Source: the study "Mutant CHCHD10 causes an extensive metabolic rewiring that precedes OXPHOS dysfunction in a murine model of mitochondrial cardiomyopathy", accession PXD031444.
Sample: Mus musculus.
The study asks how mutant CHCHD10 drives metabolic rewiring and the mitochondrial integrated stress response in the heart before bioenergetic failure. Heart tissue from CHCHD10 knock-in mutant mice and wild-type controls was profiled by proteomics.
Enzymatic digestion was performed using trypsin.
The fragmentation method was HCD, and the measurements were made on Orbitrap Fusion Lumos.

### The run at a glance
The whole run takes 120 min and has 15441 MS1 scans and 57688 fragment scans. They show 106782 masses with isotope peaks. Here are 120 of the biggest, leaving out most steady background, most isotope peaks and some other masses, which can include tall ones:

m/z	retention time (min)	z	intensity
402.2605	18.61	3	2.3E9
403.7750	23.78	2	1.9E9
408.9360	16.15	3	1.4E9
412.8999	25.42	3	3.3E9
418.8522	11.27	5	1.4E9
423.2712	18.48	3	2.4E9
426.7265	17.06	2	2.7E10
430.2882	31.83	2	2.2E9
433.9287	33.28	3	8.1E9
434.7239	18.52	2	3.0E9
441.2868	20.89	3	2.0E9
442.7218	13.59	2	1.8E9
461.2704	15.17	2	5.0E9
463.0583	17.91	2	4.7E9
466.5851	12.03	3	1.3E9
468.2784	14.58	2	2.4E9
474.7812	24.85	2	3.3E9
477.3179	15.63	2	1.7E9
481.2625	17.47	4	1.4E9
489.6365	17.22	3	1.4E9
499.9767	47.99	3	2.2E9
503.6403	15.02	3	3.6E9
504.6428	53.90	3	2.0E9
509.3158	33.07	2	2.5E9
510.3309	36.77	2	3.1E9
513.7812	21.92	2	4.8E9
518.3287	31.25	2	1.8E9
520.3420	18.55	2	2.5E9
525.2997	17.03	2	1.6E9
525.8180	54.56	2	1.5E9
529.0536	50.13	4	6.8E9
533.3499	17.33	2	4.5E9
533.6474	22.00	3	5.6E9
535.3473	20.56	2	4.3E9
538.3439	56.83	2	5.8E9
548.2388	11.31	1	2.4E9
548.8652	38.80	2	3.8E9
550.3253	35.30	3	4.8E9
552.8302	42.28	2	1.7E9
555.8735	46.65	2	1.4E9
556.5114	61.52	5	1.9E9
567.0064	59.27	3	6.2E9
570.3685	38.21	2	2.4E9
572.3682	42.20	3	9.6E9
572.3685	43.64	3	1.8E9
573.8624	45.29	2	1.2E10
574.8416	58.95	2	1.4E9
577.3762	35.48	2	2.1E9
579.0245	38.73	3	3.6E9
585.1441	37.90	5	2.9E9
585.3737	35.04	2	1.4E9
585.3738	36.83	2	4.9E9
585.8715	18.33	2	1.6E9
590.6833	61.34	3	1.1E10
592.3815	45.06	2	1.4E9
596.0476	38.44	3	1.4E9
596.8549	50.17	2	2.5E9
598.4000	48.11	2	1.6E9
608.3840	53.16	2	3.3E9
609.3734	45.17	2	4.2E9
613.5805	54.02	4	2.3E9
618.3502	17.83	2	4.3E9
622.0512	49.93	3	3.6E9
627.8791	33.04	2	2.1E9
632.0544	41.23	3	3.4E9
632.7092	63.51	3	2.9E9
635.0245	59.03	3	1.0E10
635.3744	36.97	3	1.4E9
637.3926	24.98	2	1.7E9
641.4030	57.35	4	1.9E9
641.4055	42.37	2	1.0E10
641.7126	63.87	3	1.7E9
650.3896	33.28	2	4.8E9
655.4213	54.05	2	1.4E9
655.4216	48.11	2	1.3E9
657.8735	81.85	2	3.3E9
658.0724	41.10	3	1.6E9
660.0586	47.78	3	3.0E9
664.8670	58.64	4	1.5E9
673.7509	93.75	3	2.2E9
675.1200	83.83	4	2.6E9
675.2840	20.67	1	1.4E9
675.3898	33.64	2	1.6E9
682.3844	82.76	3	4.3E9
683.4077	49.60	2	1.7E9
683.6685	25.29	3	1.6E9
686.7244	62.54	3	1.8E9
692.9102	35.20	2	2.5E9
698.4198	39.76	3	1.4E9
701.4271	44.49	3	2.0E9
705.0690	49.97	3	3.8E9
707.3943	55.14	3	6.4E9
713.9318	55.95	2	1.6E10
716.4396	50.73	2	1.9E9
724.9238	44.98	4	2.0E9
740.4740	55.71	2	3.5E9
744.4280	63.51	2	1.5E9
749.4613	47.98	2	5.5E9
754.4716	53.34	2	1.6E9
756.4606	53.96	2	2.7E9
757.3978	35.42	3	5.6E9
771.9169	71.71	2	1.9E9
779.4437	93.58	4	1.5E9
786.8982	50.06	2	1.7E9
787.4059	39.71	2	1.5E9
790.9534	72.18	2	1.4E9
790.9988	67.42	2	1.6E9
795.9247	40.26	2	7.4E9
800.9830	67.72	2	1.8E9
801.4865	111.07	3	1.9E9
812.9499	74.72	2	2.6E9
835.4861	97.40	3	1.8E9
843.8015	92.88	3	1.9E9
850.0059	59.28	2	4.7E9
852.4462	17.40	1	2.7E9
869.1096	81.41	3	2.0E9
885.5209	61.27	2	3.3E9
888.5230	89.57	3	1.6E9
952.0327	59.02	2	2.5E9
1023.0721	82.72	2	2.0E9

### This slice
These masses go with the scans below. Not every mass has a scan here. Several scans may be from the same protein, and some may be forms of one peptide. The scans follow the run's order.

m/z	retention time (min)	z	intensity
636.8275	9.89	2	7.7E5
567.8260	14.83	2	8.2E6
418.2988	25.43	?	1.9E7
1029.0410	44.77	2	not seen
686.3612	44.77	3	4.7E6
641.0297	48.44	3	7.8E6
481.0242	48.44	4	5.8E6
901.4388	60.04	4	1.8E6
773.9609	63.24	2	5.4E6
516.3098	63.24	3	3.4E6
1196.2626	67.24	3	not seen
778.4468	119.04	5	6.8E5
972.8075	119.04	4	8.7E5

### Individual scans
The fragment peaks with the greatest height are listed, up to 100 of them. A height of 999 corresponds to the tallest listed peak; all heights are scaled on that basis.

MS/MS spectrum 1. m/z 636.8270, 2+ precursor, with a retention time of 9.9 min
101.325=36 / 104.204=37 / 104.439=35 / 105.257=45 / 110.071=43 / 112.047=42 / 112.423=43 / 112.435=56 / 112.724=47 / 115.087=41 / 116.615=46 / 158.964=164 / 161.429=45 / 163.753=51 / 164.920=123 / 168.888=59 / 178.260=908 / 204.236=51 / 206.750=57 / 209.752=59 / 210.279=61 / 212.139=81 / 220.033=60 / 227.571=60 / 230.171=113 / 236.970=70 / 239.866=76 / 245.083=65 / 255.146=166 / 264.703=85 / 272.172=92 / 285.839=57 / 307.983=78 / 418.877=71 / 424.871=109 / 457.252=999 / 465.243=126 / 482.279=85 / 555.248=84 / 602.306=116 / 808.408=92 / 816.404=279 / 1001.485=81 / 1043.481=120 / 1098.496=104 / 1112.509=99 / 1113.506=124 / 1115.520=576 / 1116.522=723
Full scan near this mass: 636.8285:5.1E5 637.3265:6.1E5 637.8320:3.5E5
Peptide: [TMTpro]-C[Carbamidomethyl]HVDGGAPR 98%
Peaks accounted for: imm. H at 110.071 | y2-NH3 at 255.146 | y2 at 272.172 | y5 at 457.252 | b1 at 465.243 | y6-NH3 at 555.248 | b2 at 602.306 | y8 at 808.408 | b4 at 816.404 | b7 at 1001.485

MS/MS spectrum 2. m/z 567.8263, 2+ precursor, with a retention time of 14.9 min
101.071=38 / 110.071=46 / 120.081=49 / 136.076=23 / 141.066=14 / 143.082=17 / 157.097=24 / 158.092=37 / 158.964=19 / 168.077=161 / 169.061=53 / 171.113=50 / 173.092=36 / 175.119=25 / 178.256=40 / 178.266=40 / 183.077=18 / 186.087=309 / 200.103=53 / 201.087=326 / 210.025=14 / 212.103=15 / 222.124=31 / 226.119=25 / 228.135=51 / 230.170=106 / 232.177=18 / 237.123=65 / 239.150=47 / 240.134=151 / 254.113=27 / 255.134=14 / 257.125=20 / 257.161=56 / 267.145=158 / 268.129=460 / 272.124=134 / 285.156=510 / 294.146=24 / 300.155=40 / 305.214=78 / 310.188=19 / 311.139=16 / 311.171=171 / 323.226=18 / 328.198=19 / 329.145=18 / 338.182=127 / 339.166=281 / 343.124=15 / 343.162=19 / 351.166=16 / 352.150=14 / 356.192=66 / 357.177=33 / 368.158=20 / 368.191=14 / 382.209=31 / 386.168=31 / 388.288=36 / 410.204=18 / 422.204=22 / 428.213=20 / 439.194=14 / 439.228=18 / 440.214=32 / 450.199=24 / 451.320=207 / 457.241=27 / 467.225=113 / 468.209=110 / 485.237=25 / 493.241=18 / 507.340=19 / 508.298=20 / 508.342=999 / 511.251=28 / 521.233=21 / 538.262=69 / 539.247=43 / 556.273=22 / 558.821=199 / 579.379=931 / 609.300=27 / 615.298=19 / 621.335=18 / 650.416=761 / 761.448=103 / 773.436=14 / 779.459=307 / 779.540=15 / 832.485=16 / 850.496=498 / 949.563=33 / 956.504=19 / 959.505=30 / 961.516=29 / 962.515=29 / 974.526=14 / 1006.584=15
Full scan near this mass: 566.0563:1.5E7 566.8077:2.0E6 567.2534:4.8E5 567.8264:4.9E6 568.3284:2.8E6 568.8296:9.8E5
Peptide: QGVAEAAGK[TMTpro] 99%
Peaks accounted for: a1 at 101.071 | int AA at 143.082 | int GV at 157.097 | a2 at 158.092 | b2-H2O at 168.077 | b2-NH3 at 169.061 | int VA at 171.113 | int AE-CO at 173.092 | int AE-H2O at 183.077 | b2 at 186.087 | int AAG at 200.103 | int AE at 201.087 | int GVA at 228.135 | int AEA-H2O at 254.113 | a3 at 257.161 | b3-H2O at 267.145 | b3-NH3 at 268.129 | int AEA at 272.124 | b3 at 285.156 | int VAE at 300.155 | intact tag at 305.214 | a4 at 328.198 | int EAAG at 329.145 | b4-H2O at 338.182 | b4-NH3 at 339.166 | int AEAA at 343.162 | b4 at 356.192 | int GVAE at 357.177 | y1 at 451.320 | a5 at 457.241 | b5-H2O at 467.225 | b5-NH3 at 468.209 | b5 at 485.237 | y2 at 508.342 | b6-H2O at 538.262 | b6-NH3 at 539.247 | b6 at 556.273 | prec-H2O++ at 558.821 | y3 at 579.379 | b7-H2O at 609.300 | y4 at 650.416 | y5-H2O at 761.448 | y5 at 779.459 | y6-H2O at 832.485 | y6 at 850.496 | y7 at 949.563 | y8 at 1006.584

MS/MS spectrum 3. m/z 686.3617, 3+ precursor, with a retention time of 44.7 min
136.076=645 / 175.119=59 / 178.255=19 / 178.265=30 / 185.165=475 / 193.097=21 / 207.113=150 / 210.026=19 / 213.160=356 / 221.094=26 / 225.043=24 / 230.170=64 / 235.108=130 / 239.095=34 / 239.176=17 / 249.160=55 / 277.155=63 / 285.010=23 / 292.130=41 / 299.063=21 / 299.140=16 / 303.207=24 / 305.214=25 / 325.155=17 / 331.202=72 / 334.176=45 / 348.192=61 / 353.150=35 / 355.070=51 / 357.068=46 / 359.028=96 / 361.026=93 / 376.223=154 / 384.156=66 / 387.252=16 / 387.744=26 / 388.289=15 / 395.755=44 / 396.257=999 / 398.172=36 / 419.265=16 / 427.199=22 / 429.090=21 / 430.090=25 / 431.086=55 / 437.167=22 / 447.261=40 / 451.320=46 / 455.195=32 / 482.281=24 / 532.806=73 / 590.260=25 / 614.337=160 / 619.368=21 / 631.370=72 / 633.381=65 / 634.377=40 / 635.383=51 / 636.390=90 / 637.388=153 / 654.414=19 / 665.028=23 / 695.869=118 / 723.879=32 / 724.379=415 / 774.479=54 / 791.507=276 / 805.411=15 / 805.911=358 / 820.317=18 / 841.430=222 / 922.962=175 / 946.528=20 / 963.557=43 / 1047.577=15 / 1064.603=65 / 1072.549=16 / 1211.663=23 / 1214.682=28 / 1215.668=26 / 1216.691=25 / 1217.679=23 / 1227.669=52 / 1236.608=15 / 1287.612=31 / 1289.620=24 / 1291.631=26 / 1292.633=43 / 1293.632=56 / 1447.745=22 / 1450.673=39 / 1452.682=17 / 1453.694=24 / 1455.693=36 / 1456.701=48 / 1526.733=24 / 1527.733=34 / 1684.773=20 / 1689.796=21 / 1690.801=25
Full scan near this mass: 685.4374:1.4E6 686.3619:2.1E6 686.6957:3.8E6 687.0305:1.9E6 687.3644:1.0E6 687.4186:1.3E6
Peptide: VLYAYGYYTGDPSK[TMTpro]R 99%
Peaks accounted for: imm. Y at 136.076 | y1 at 175.119 | a2 at 185.165 | int YG-CO at 193.097 | int YA-CO at 207.113 | b2 at 213.160 | int YG at 221.094 | int YA at 235.108 | int LY-CO at 249.160 | int LY at 277.155 | int AYG at 292.130 | intact tag at 305.214 | int LYA at 348.192 | b3 at 376.223 | int YGY at 384.156 | y4-H2O++ at 387.252 | y4-NH3++ at 387.744 | y4++ at 396.257 | int YAY at 398.172 | a4 at 419.265 | int YTGD at 437.167 | b4 at 447.261 | int YAYG at 455.195 | y6++ at 482.281 | y7++ at 532.806 | y8++ at 614.337 | y9++ at 695.869 | y10++ at 724.379 | y4-NH3 at 774.479 | y4 at 791.507 | y11++ at 805.911 | y12++ at 841.430 | y13++ at 922.962 | y6-NH3 at 946.528 | y6 at 963.557 | y7-NH3 at 1047.577 | y7 at 1064.603 | y8 at 1227.669 | y10 at 1447.745

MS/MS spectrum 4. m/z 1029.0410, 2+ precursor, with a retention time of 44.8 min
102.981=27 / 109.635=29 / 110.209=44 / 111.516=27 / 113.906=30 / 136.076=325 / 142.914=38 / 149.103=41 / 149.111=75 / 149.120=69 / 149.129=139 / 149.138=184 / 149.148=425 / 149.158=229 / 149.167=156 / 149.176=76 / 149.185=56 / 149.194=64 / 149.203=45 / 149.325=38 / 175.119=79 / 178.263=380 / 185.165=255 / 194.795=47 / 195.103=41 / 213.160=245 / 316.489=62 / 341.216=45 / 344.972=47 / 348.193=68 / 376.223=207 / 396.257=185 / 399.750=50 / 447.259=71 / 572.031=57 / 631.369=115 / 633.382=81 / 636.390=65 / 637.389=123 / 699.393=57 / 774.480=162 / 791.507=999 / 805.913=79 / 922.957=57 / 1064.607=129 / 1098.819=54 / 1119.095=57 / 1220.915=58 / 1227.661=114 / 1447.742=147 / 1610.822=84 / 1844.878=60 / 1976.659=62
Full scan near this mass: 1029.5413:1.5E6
Same neutral mass as scan 3, in a different charge state and at about the same time. Recurring here: scan 3's b4, y1, y4, y7, y8, y10, y11++ and y13++.
Peptide: VLYAYGYYTGDPSK[TMTpro]R 99%
Peaks accounted for: imm. Y at 136.076 | y1 at 175.119 | a2 at 185.165 | b2 at 213.160 | int LYA at 348.193 | b3 at 376.223 | b4 at 447.259 | y4-NH3 at 774.480 | y4 at 791.507 | y11++ at 805.913 | y13++ at 922.957 | y7 at 1064.607 | y8 at 1227.661 | y10 at 1447.742 | y11 at 1610.822 | y13 at 1844.878

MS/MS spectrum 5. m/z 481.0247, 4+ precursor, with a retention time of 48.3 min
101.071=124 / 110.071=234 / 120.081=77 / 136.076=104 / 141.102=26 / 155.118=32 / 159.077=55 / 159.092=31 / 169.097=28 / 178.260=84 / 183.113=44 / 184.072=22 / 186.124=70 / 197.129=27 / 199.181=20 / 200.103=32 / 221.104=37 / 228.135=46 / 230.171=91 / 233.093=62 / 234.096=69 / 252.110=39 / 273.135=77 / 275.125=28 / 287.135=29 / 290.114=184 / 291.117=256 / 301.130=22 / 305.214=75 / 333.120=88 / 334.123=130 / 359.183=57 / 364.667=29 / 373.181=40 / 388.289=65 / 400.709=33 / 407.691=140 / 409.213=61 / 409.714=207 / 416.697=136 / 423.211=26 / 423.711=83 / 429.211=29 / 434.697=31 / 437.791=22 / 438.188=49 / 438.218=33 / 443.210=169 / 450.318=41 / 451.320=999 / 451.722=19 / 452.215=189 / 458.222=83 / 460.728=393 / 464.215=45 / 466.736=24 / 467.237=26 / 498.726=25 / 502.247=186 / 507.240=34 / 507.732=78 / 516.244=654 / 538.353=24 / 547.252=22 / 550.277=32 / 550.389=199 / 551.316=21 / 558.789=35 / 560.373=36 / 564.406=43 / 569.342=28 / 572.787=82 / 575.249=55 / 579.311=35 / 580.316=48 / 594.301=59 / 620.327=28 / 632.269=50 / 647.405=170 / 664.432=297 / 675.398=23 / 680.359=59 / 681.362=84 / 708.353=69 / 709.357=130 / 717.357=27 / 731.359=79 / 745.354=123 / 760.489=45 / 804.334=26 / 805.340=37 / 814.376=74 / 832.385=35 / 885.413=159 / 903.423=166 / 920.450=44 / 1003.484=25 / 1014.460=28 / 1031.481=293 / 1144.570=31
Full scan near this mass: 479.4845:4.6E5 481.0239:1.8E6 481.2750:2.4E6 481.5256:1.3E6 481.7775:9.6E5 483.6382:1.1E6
Peptide: NWHHGLSAQILNVK[TMTpro] 99%
Peaks accounted for: imm. Q at 101.071 | imm. H at 110.071 | int SA at 159.077 | imm. W at 159.092 | int AQ at 200.103 | int LN at 228.135 | a2 at 273.135 | int HH at 275.125 | int SAQ at 287.135 | b2 at 301.130 | intact tag at 305.214 | b6-NH3++ at 364.667 | b6++ at 373.181 | b7-H2O++ at 407.691 | b7++ at 416.697 | b3 at 438.188 | b8-H2O++ at 443.210 | y1 at 451.320 | b8++ at 452.215 | b9-H2O++ at 507.240 | b9-NH3++ at 507.732 | b9++ at 516.244 | a4 at 547.252 | y2 at 550.389 | b10++ at 572.787 | b4 at 575.249 | b11-H2O++ at 620.327 | b5 at 632.269 | y3-NH3 at 647.405 | y3 at 664.432 | a6 at 717.357 | b6 at 745.354 | y4-NH3 at 760.489 | b7-H2O at 814.376 | b7 at 832.385 | b8-H2O at 885.413 | b8 at 903.423 | a9 at 1003.484 | b9-NH3 at 1014.460 | b9 at 1031.481 | b10 at 1144.570

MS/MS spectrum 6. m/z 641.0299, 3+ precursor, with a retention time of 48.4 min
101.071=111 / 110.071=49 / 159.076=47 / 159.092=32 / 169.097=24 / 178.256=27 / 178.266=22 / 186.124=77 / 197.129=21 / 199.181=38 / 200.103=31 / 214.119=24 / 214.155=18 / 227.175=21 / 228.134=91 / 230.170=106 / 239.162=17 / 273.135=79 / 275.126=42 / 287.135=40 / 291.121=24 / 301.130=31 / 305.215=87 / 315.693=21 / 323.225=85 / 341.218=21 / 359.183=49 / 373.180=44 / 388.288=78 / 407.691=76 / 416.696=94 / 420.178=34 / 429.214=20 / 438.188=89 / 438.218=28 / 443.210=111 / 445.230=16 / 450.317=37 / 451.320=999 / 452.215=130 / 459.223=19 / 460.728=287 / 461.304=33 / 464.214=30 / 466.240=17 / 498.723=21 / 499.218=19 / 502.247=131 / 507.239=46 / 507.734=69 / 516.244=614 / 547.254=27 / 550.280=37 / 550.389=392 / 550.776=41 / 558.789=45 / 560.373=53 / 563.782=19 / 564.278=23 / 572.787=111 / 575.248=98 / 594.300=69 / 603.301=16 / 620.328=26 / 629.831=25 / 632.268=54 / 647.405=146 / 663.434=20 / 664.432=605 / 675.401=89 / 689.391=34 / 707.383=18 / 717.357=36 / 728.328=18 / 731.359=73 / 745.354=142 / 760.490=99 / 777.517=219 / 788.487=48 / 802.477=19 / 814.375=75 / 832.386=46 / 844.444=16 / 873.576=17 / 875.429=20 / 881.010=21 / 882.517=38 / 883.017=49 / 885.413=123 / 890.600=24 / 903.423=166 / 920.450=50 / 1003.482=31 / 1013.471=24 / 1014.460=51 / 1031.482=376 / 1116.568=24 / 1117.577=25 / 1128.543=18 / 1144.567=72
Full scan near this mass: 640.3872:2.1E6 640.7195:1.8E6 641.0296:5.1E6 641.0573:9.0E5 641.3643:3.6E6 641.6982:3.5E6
Same neutral mass as scan 5, in a different charge state and at about the same time. Recurring here: that scan's b8++, b9, b9++, b10, b10++, y1, y2 and y3.
Peptide: NWHHGLSAQILNVK[TMTpro] 99%
Peaks accounted for: imm. Q at 101.071 | imm. H at 110.071 | int SA at 159.076 | imm. W at 159.092 | int NV-CO at 186.124 | int IL-CO at 199.181 | int AQ at 200.103 | int NV at 214.119 | int IL at 227.175 | int LN at 228.134 | a2 at 273.135 | int HH at 275.126 | int SAQ at 287.135 | b2 at 301.130 | intact tag at 305.215 | int ILN at 341.218 | b6++ at 373.180 | b7-H2O++ at 407.691 | b7++ at 416.696 | b3-H2O at 420.178 | b3 at 438.188 | b8-H2O++ at 443.210 | int HHGL at 445.230 | y1 at 451.320 | b8++ at 452.215 | b9-H2O++ at 507.239 | b9-NH3++ at 507.734 | b9++ at 516.244 | a4 at 547.254 | y2 at 550.389 | b10-H2O++ at 563.782 | b10-NH3++ at 564.278 | b10++ at 572.787 | b4 at 575.248 | b11-H2O++ at 620.328 | b5 at 632.268 | y3-NH3 at 647.405 | y3 at 664.432 | a6 at 717.357 | b6-NH3 at 728.328 | b6 at 745.354 | y4-NH3 at 760.490 | y4 at 777.517 | b7-H2O at 814.375 | b7 at 832.386 | y5-NH3 at 873.576 | a8 at 875.429 | b8-H2O at 885.413 | y5 at 890.600 | b8 at 903.423 | a9 at 1003.482 | b9-H2O at 1013.471 | b9-NH3 at 1014.460 | b9 at 1031.482 | a10 at 1116.568 | a10 isotope at 1117.577 | b10 at 1144.567

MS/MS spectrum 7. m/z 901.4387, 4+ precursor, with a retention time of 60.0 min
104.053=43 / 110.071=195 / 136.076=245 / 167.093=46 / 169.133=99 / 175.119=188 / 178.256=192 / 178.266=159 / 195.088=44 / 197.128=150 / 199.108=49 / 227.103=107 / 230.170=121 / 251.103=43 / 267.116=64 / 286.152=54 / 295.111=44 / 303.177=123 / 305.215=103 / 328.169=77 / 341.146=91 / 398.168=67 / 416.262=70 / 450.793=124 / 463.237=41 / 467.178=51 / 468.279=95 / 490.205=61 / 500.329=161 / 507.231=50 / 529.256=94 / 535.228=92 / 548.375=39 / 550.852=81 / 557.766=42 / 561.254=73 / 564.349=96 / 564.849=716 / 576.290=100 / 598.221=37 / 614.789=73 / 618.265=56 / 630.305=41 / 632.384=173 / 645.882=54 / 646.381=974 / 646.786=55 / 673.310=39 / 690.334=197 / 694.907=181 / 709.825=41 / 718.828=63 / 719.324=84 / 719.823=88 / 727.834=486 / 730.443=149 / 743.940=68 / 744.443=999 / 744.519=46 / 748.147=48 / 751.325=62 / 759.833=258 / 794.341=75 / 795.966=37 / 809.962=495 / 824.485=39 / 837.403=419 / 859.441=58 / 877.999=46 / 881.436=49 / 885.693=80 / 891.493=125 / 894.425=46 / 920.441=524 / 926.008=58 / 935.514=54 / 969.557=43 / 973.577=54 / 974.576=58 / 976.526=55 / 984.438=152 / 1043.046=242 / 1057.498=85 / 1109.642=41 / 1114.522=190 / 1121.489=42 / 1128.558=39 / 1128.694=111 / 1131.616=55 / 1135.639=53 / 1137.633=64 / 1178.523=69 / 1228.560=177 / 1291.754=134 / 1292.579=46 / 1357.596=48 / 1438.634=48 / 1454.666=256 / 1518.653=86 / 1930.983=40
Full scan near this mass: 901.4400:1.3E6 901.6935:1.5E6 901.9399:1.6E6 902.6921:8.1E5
Peptide: [TMTpro]-YK[TMTpro]VEYPVMYSTDPENGHM[Oxidation]FNC[Carbamidomethyl]IQR 99%
Peaks accounted for: imm. M at 104.053 | imm. H at 110.071 | imm. Y at 136.076 | int GH-CO at 167.093 | int PV-CO at 169.133 | y1 at 175.119 | int GH at 195.088 | int PV at 197.128 | int PE-CO at 199.108 | int PE at 227.103 | int YS at 251.103 | int MY-CO at 267.116 | y2-NH3 at 286.152 | int MY at 295.111 | y2 at 303.177 | intact tag at 305.215 | int PVM at 328.169 | int PEN at 341.146 | int PENG at 398.168 | y3 at 416.262 | b2++ at 450.793 | int YSTD at 467.178 | b1 at 468.279 | b3++ at 500.329 | y8-CH4SO++ at 529.256 | int PENGH at 535.228 | y8++ at 561.254 | b4++ at 564.849 | y4 at 576.290 | y10-CH4SO++ at 614.789 | b5++ at 646.381 | y10++ at 646.786 | y5-NH3 at 673.310 | y5 at 690.334 | b6++ at 694.907 | y12-CH4SO++ at 727.834 | b7++ at 744.443 | y12-NH3++ at 751.325 | y12++ at 759.833 | b8++ at 809.962 | int K[TMTpro]VEY at 824.485 | y6 at 837.403 | b9++ at 891.493 | y7-CH4SO at 920.441 | b10-H2O++ at 926.008 | b11-H2O++ at 976.526 | y7 at 984.438 | b12++ at 1043.046 | y8-CH4SO at 1057.498 | y9-CH4SO at 1114.522 | y8 at 1121.489 | b4 at 1128.694 | y9 at 1178.523 | y10-CH4SO at 1228.560 | b5 at 1291.754 | y12-CH4SO at 1454.666 | y12 at 1518.653

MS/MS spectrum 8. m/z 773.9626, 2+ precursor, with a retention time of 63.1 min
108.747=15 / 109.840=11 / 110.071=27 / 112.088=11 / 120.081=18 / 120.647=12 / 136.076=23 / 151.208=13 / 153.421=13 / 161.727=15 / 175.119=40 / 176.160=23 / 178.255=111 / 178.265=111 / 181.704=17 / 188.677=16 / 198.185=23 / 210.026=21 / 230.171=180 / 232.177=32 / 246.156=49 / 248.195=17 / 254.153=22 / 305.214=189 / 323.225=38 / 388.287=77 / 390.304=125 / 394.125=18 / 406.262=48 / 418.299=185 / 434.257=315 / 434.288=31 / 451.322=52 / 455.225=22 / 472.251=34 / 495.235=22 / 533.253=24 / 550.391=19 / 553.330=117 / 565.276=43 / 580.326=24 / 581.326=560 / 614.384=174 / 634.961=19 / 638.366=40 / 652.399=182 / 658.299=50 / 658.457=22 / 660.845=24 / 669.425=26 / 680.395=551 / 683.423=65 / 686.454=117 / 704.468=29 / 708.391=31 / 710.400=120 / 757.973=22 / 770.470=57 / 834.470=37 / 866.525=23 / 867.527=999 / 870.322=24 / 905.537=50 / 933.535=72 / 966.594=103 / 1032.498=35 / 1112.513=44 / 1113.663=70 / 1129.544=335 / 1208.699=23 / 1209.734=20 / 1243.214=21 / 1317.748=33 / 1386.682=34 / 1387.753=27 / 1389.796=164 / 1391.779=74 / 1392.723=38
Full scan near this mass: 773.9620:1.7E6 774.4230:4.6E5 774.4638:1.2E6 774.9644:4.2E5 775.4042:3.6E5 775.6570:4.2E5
Peptide: [TMTpro]-EFVPGVK[TMTpro]Y 99%
Peaks accounted for: imm. F at 120.081 | imm. Y at 136.076 | intact tag at 305.214 | a1 at 406.262 | b1 at 434.257 | a2 at 553.330 | b2 at 581.326 | y2 at 614.384 | a3 at 652.399 | b3 at 680.395 | b7++ at 683.423 | int PGVK[TMTpro] at 686.454 | y4 at 770.470 | b5 at 834.470 | y5 at 867.527 | a6 at 905.537 | b6 at 933.535 | y6 at 966.594 | y7 at 1113.663

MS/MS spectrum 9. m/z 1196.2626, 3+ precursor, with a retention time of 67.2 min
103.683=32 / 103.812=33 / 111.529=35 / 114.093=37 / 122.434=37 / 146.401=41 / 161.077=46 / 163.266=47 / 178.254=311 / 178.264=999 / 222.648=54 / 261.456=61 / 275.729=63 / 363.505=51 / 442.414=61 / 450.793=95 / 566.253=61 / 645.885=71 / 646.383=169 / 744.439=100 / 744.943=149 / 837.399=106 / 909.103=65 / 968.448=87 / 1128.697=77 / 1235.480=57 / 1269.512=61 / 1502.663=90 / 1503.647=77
Relative to scan 7, this peptide measures about 15.96 Da lighter. The peaks in common include that scan's b2++, b4, b5++, b7++ and y6. Moved by the same mass: scan 7's y12 to 1502.663.
Peptide: [TMTpro]-YK[TMTpro]VEYPVMYSTDPENGHMFNC[Carbamidomethyl]IQR 90%
Peaks accounted for: b2++ at 450.793 | b5++ at 646.383 | b7++ at 744.439 | b7++ isotope at 744.943 | y6 at 837.399 | y7 at 968.448 | b4 at 1128.697 | y12 at 1502.663

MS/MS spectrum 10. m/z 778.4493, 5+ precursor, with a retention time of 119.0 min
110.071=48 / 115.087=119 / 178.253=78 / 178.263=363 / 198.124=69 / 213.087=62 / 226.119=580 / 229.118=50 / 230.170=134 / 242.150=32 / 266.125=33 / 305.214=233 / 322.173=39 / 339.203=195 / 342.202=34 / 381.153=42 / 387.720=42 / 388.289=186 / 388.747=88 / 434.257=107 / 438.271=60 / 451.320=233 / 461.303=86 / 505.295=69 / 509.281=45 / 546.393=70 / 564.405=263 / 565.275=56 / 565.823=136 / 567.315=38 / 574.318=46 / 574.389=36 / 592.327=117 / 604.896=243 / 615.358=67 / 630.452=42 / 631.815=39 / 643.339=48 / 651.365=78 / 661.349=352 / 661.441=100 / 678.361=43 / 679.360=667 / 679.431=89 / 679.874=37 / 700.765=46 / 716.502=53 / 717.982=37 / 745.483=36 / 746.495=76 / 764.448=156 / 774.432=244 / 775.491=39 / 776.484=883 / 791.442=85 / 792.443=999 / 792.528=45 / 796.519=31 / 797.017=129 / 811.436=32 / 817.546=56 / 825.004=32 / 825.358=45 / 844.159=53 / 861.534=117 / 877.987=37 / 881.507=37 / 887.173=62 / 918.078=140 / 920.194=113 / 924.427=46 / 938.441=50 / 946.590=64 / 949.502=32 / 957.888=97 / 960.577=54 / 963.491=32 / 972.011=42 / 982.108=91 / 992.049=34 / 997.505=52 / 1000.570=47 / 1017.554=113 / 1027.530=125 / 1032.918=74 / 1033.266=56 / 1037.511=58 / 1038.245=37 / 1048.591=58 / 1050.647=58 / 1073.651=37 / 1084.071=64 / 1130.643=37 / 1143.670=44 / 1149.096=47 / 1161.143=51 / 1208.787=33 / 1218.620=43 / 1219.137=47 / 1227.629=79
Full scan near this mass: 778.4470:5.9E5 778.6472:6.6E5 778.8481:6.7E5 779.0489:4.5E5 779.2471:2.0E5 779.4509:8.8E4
Peptide: [TMTpro]-EASSLPQLVEMIADHQIETGLLK[TMTpro]PDLK[TMTpro] 99%
Peaks accounted for: imm. H at 110.071 | int PQ-CO at 198.124 | int PD at 213.087 | int PQ at 226.119 | int VE at 229.118 | int QL at 242.150 | int HQ at 266.125 | intact tag at 305.214 | int LPQ at 339.203 | int LVE at 342.202 | int DHQ at 381.153 | y4++ at 388.747 | b1 at 434.257 | int PQLV at 438.271 | y1 at 451.320 | b2 at 505.295 | y2-H2O at 546.393 | y2 at 564.405 | int PQLVE at 567.315 | b3-H2O at 574.318 | b3 at 592.327 | y5++ at 604.896 | a4 at 651.365 | b4-H2O at 661.349 | y6++ at 661.441 | b4 at 679.360 | y3 at 679.431 | y13+++ at 700.765 | int GLLK[TMTpro] at 716.502 | y7++ at 717.982 | y8++ at 746.495 | a5 at 764.448 | b5-H2O at 774.432 | y4 at 776.484 | b5 at 792.443 | y9++ at 797.017 | y17+++ at 844.159 | y10++ at 861.534 | y18+++ at 887.173 | y11++ at 918.078 | y19+++ at 920.194 | y20+++ at 957.888 | y12++ at 982.108 | y21+++ at 1000.570 | b7 at 1017.554 | b16++ at 1027.530 | y22+++ at 1032.918 | b23+++ at 1038.245 | y13++ at 1050.647 | b17++ at 1084.071 | b8 at 1130.643 | y15++ at 1143.670 | y5 at 1208.787 | b20-H2O++ at 1218.620 | b20++ at 1227.629

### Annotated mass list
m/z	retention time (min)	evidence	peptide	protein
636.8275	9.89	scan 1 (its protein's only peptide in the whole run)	[TMTpro]-C[Carbamidomethyl]HVDGGAPR	Icam1 (rests on one peptide)
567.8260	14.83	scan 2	QGVAEAAGK[TMTpro]	Snca
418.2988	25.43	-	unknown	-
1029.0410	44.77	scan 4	VLYAYGYYTGDPSK[TMTpro]R	Mgst3
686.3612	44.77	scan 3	VLYAYGYYTGDPSK[TMTpro]R	Mgst3
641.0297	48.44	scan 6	NWHHGLSAQILNVK[TMTpro]	Ldb3
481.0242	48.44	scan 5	NWHHGLSAQILNVK[TMTpro]	Ldb3
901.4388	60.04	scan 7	[TMTpro]-YK[TMTpro]VEYPVMYSTDPENGHM[Oxidation]FNC[Carbamidomethyl]IQR	Mgst3
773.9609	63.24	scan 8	[TMTpro]-EFVPGVK[TMTpro]Y	Paip2 (or a close relative)
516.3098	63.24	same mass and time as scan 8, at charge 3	[TMTpro]-EFVPGVK[TMTpro]Y	Paip2 (or a close relative)
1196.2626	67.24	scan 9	[TMTpro]-YK[TMTpro]VEYPVMYSTDPENGHMFNC[Carbamidomethyl]IQR	Mgst3
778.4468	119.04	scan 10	[TMTpro]-EASSLPQLVEMIADHQIETGLLK[TMTpro]PDLK[TMTpro]	Slc4a4
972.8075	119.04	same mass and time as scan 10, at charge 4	[TMTpro]-EASSLPQLVEMIADHQIETGLLK[TMTpro]PDLK[TMTpro]	Slc4a4

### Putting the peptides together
- Scans 3, 4, 7 and 9: 2 peptides of Glutathione S-transferase 3, mitochondrial (Mgst3, Q9CPU4). These scans cover residues 36-59 and 98-112 of its 153 residues.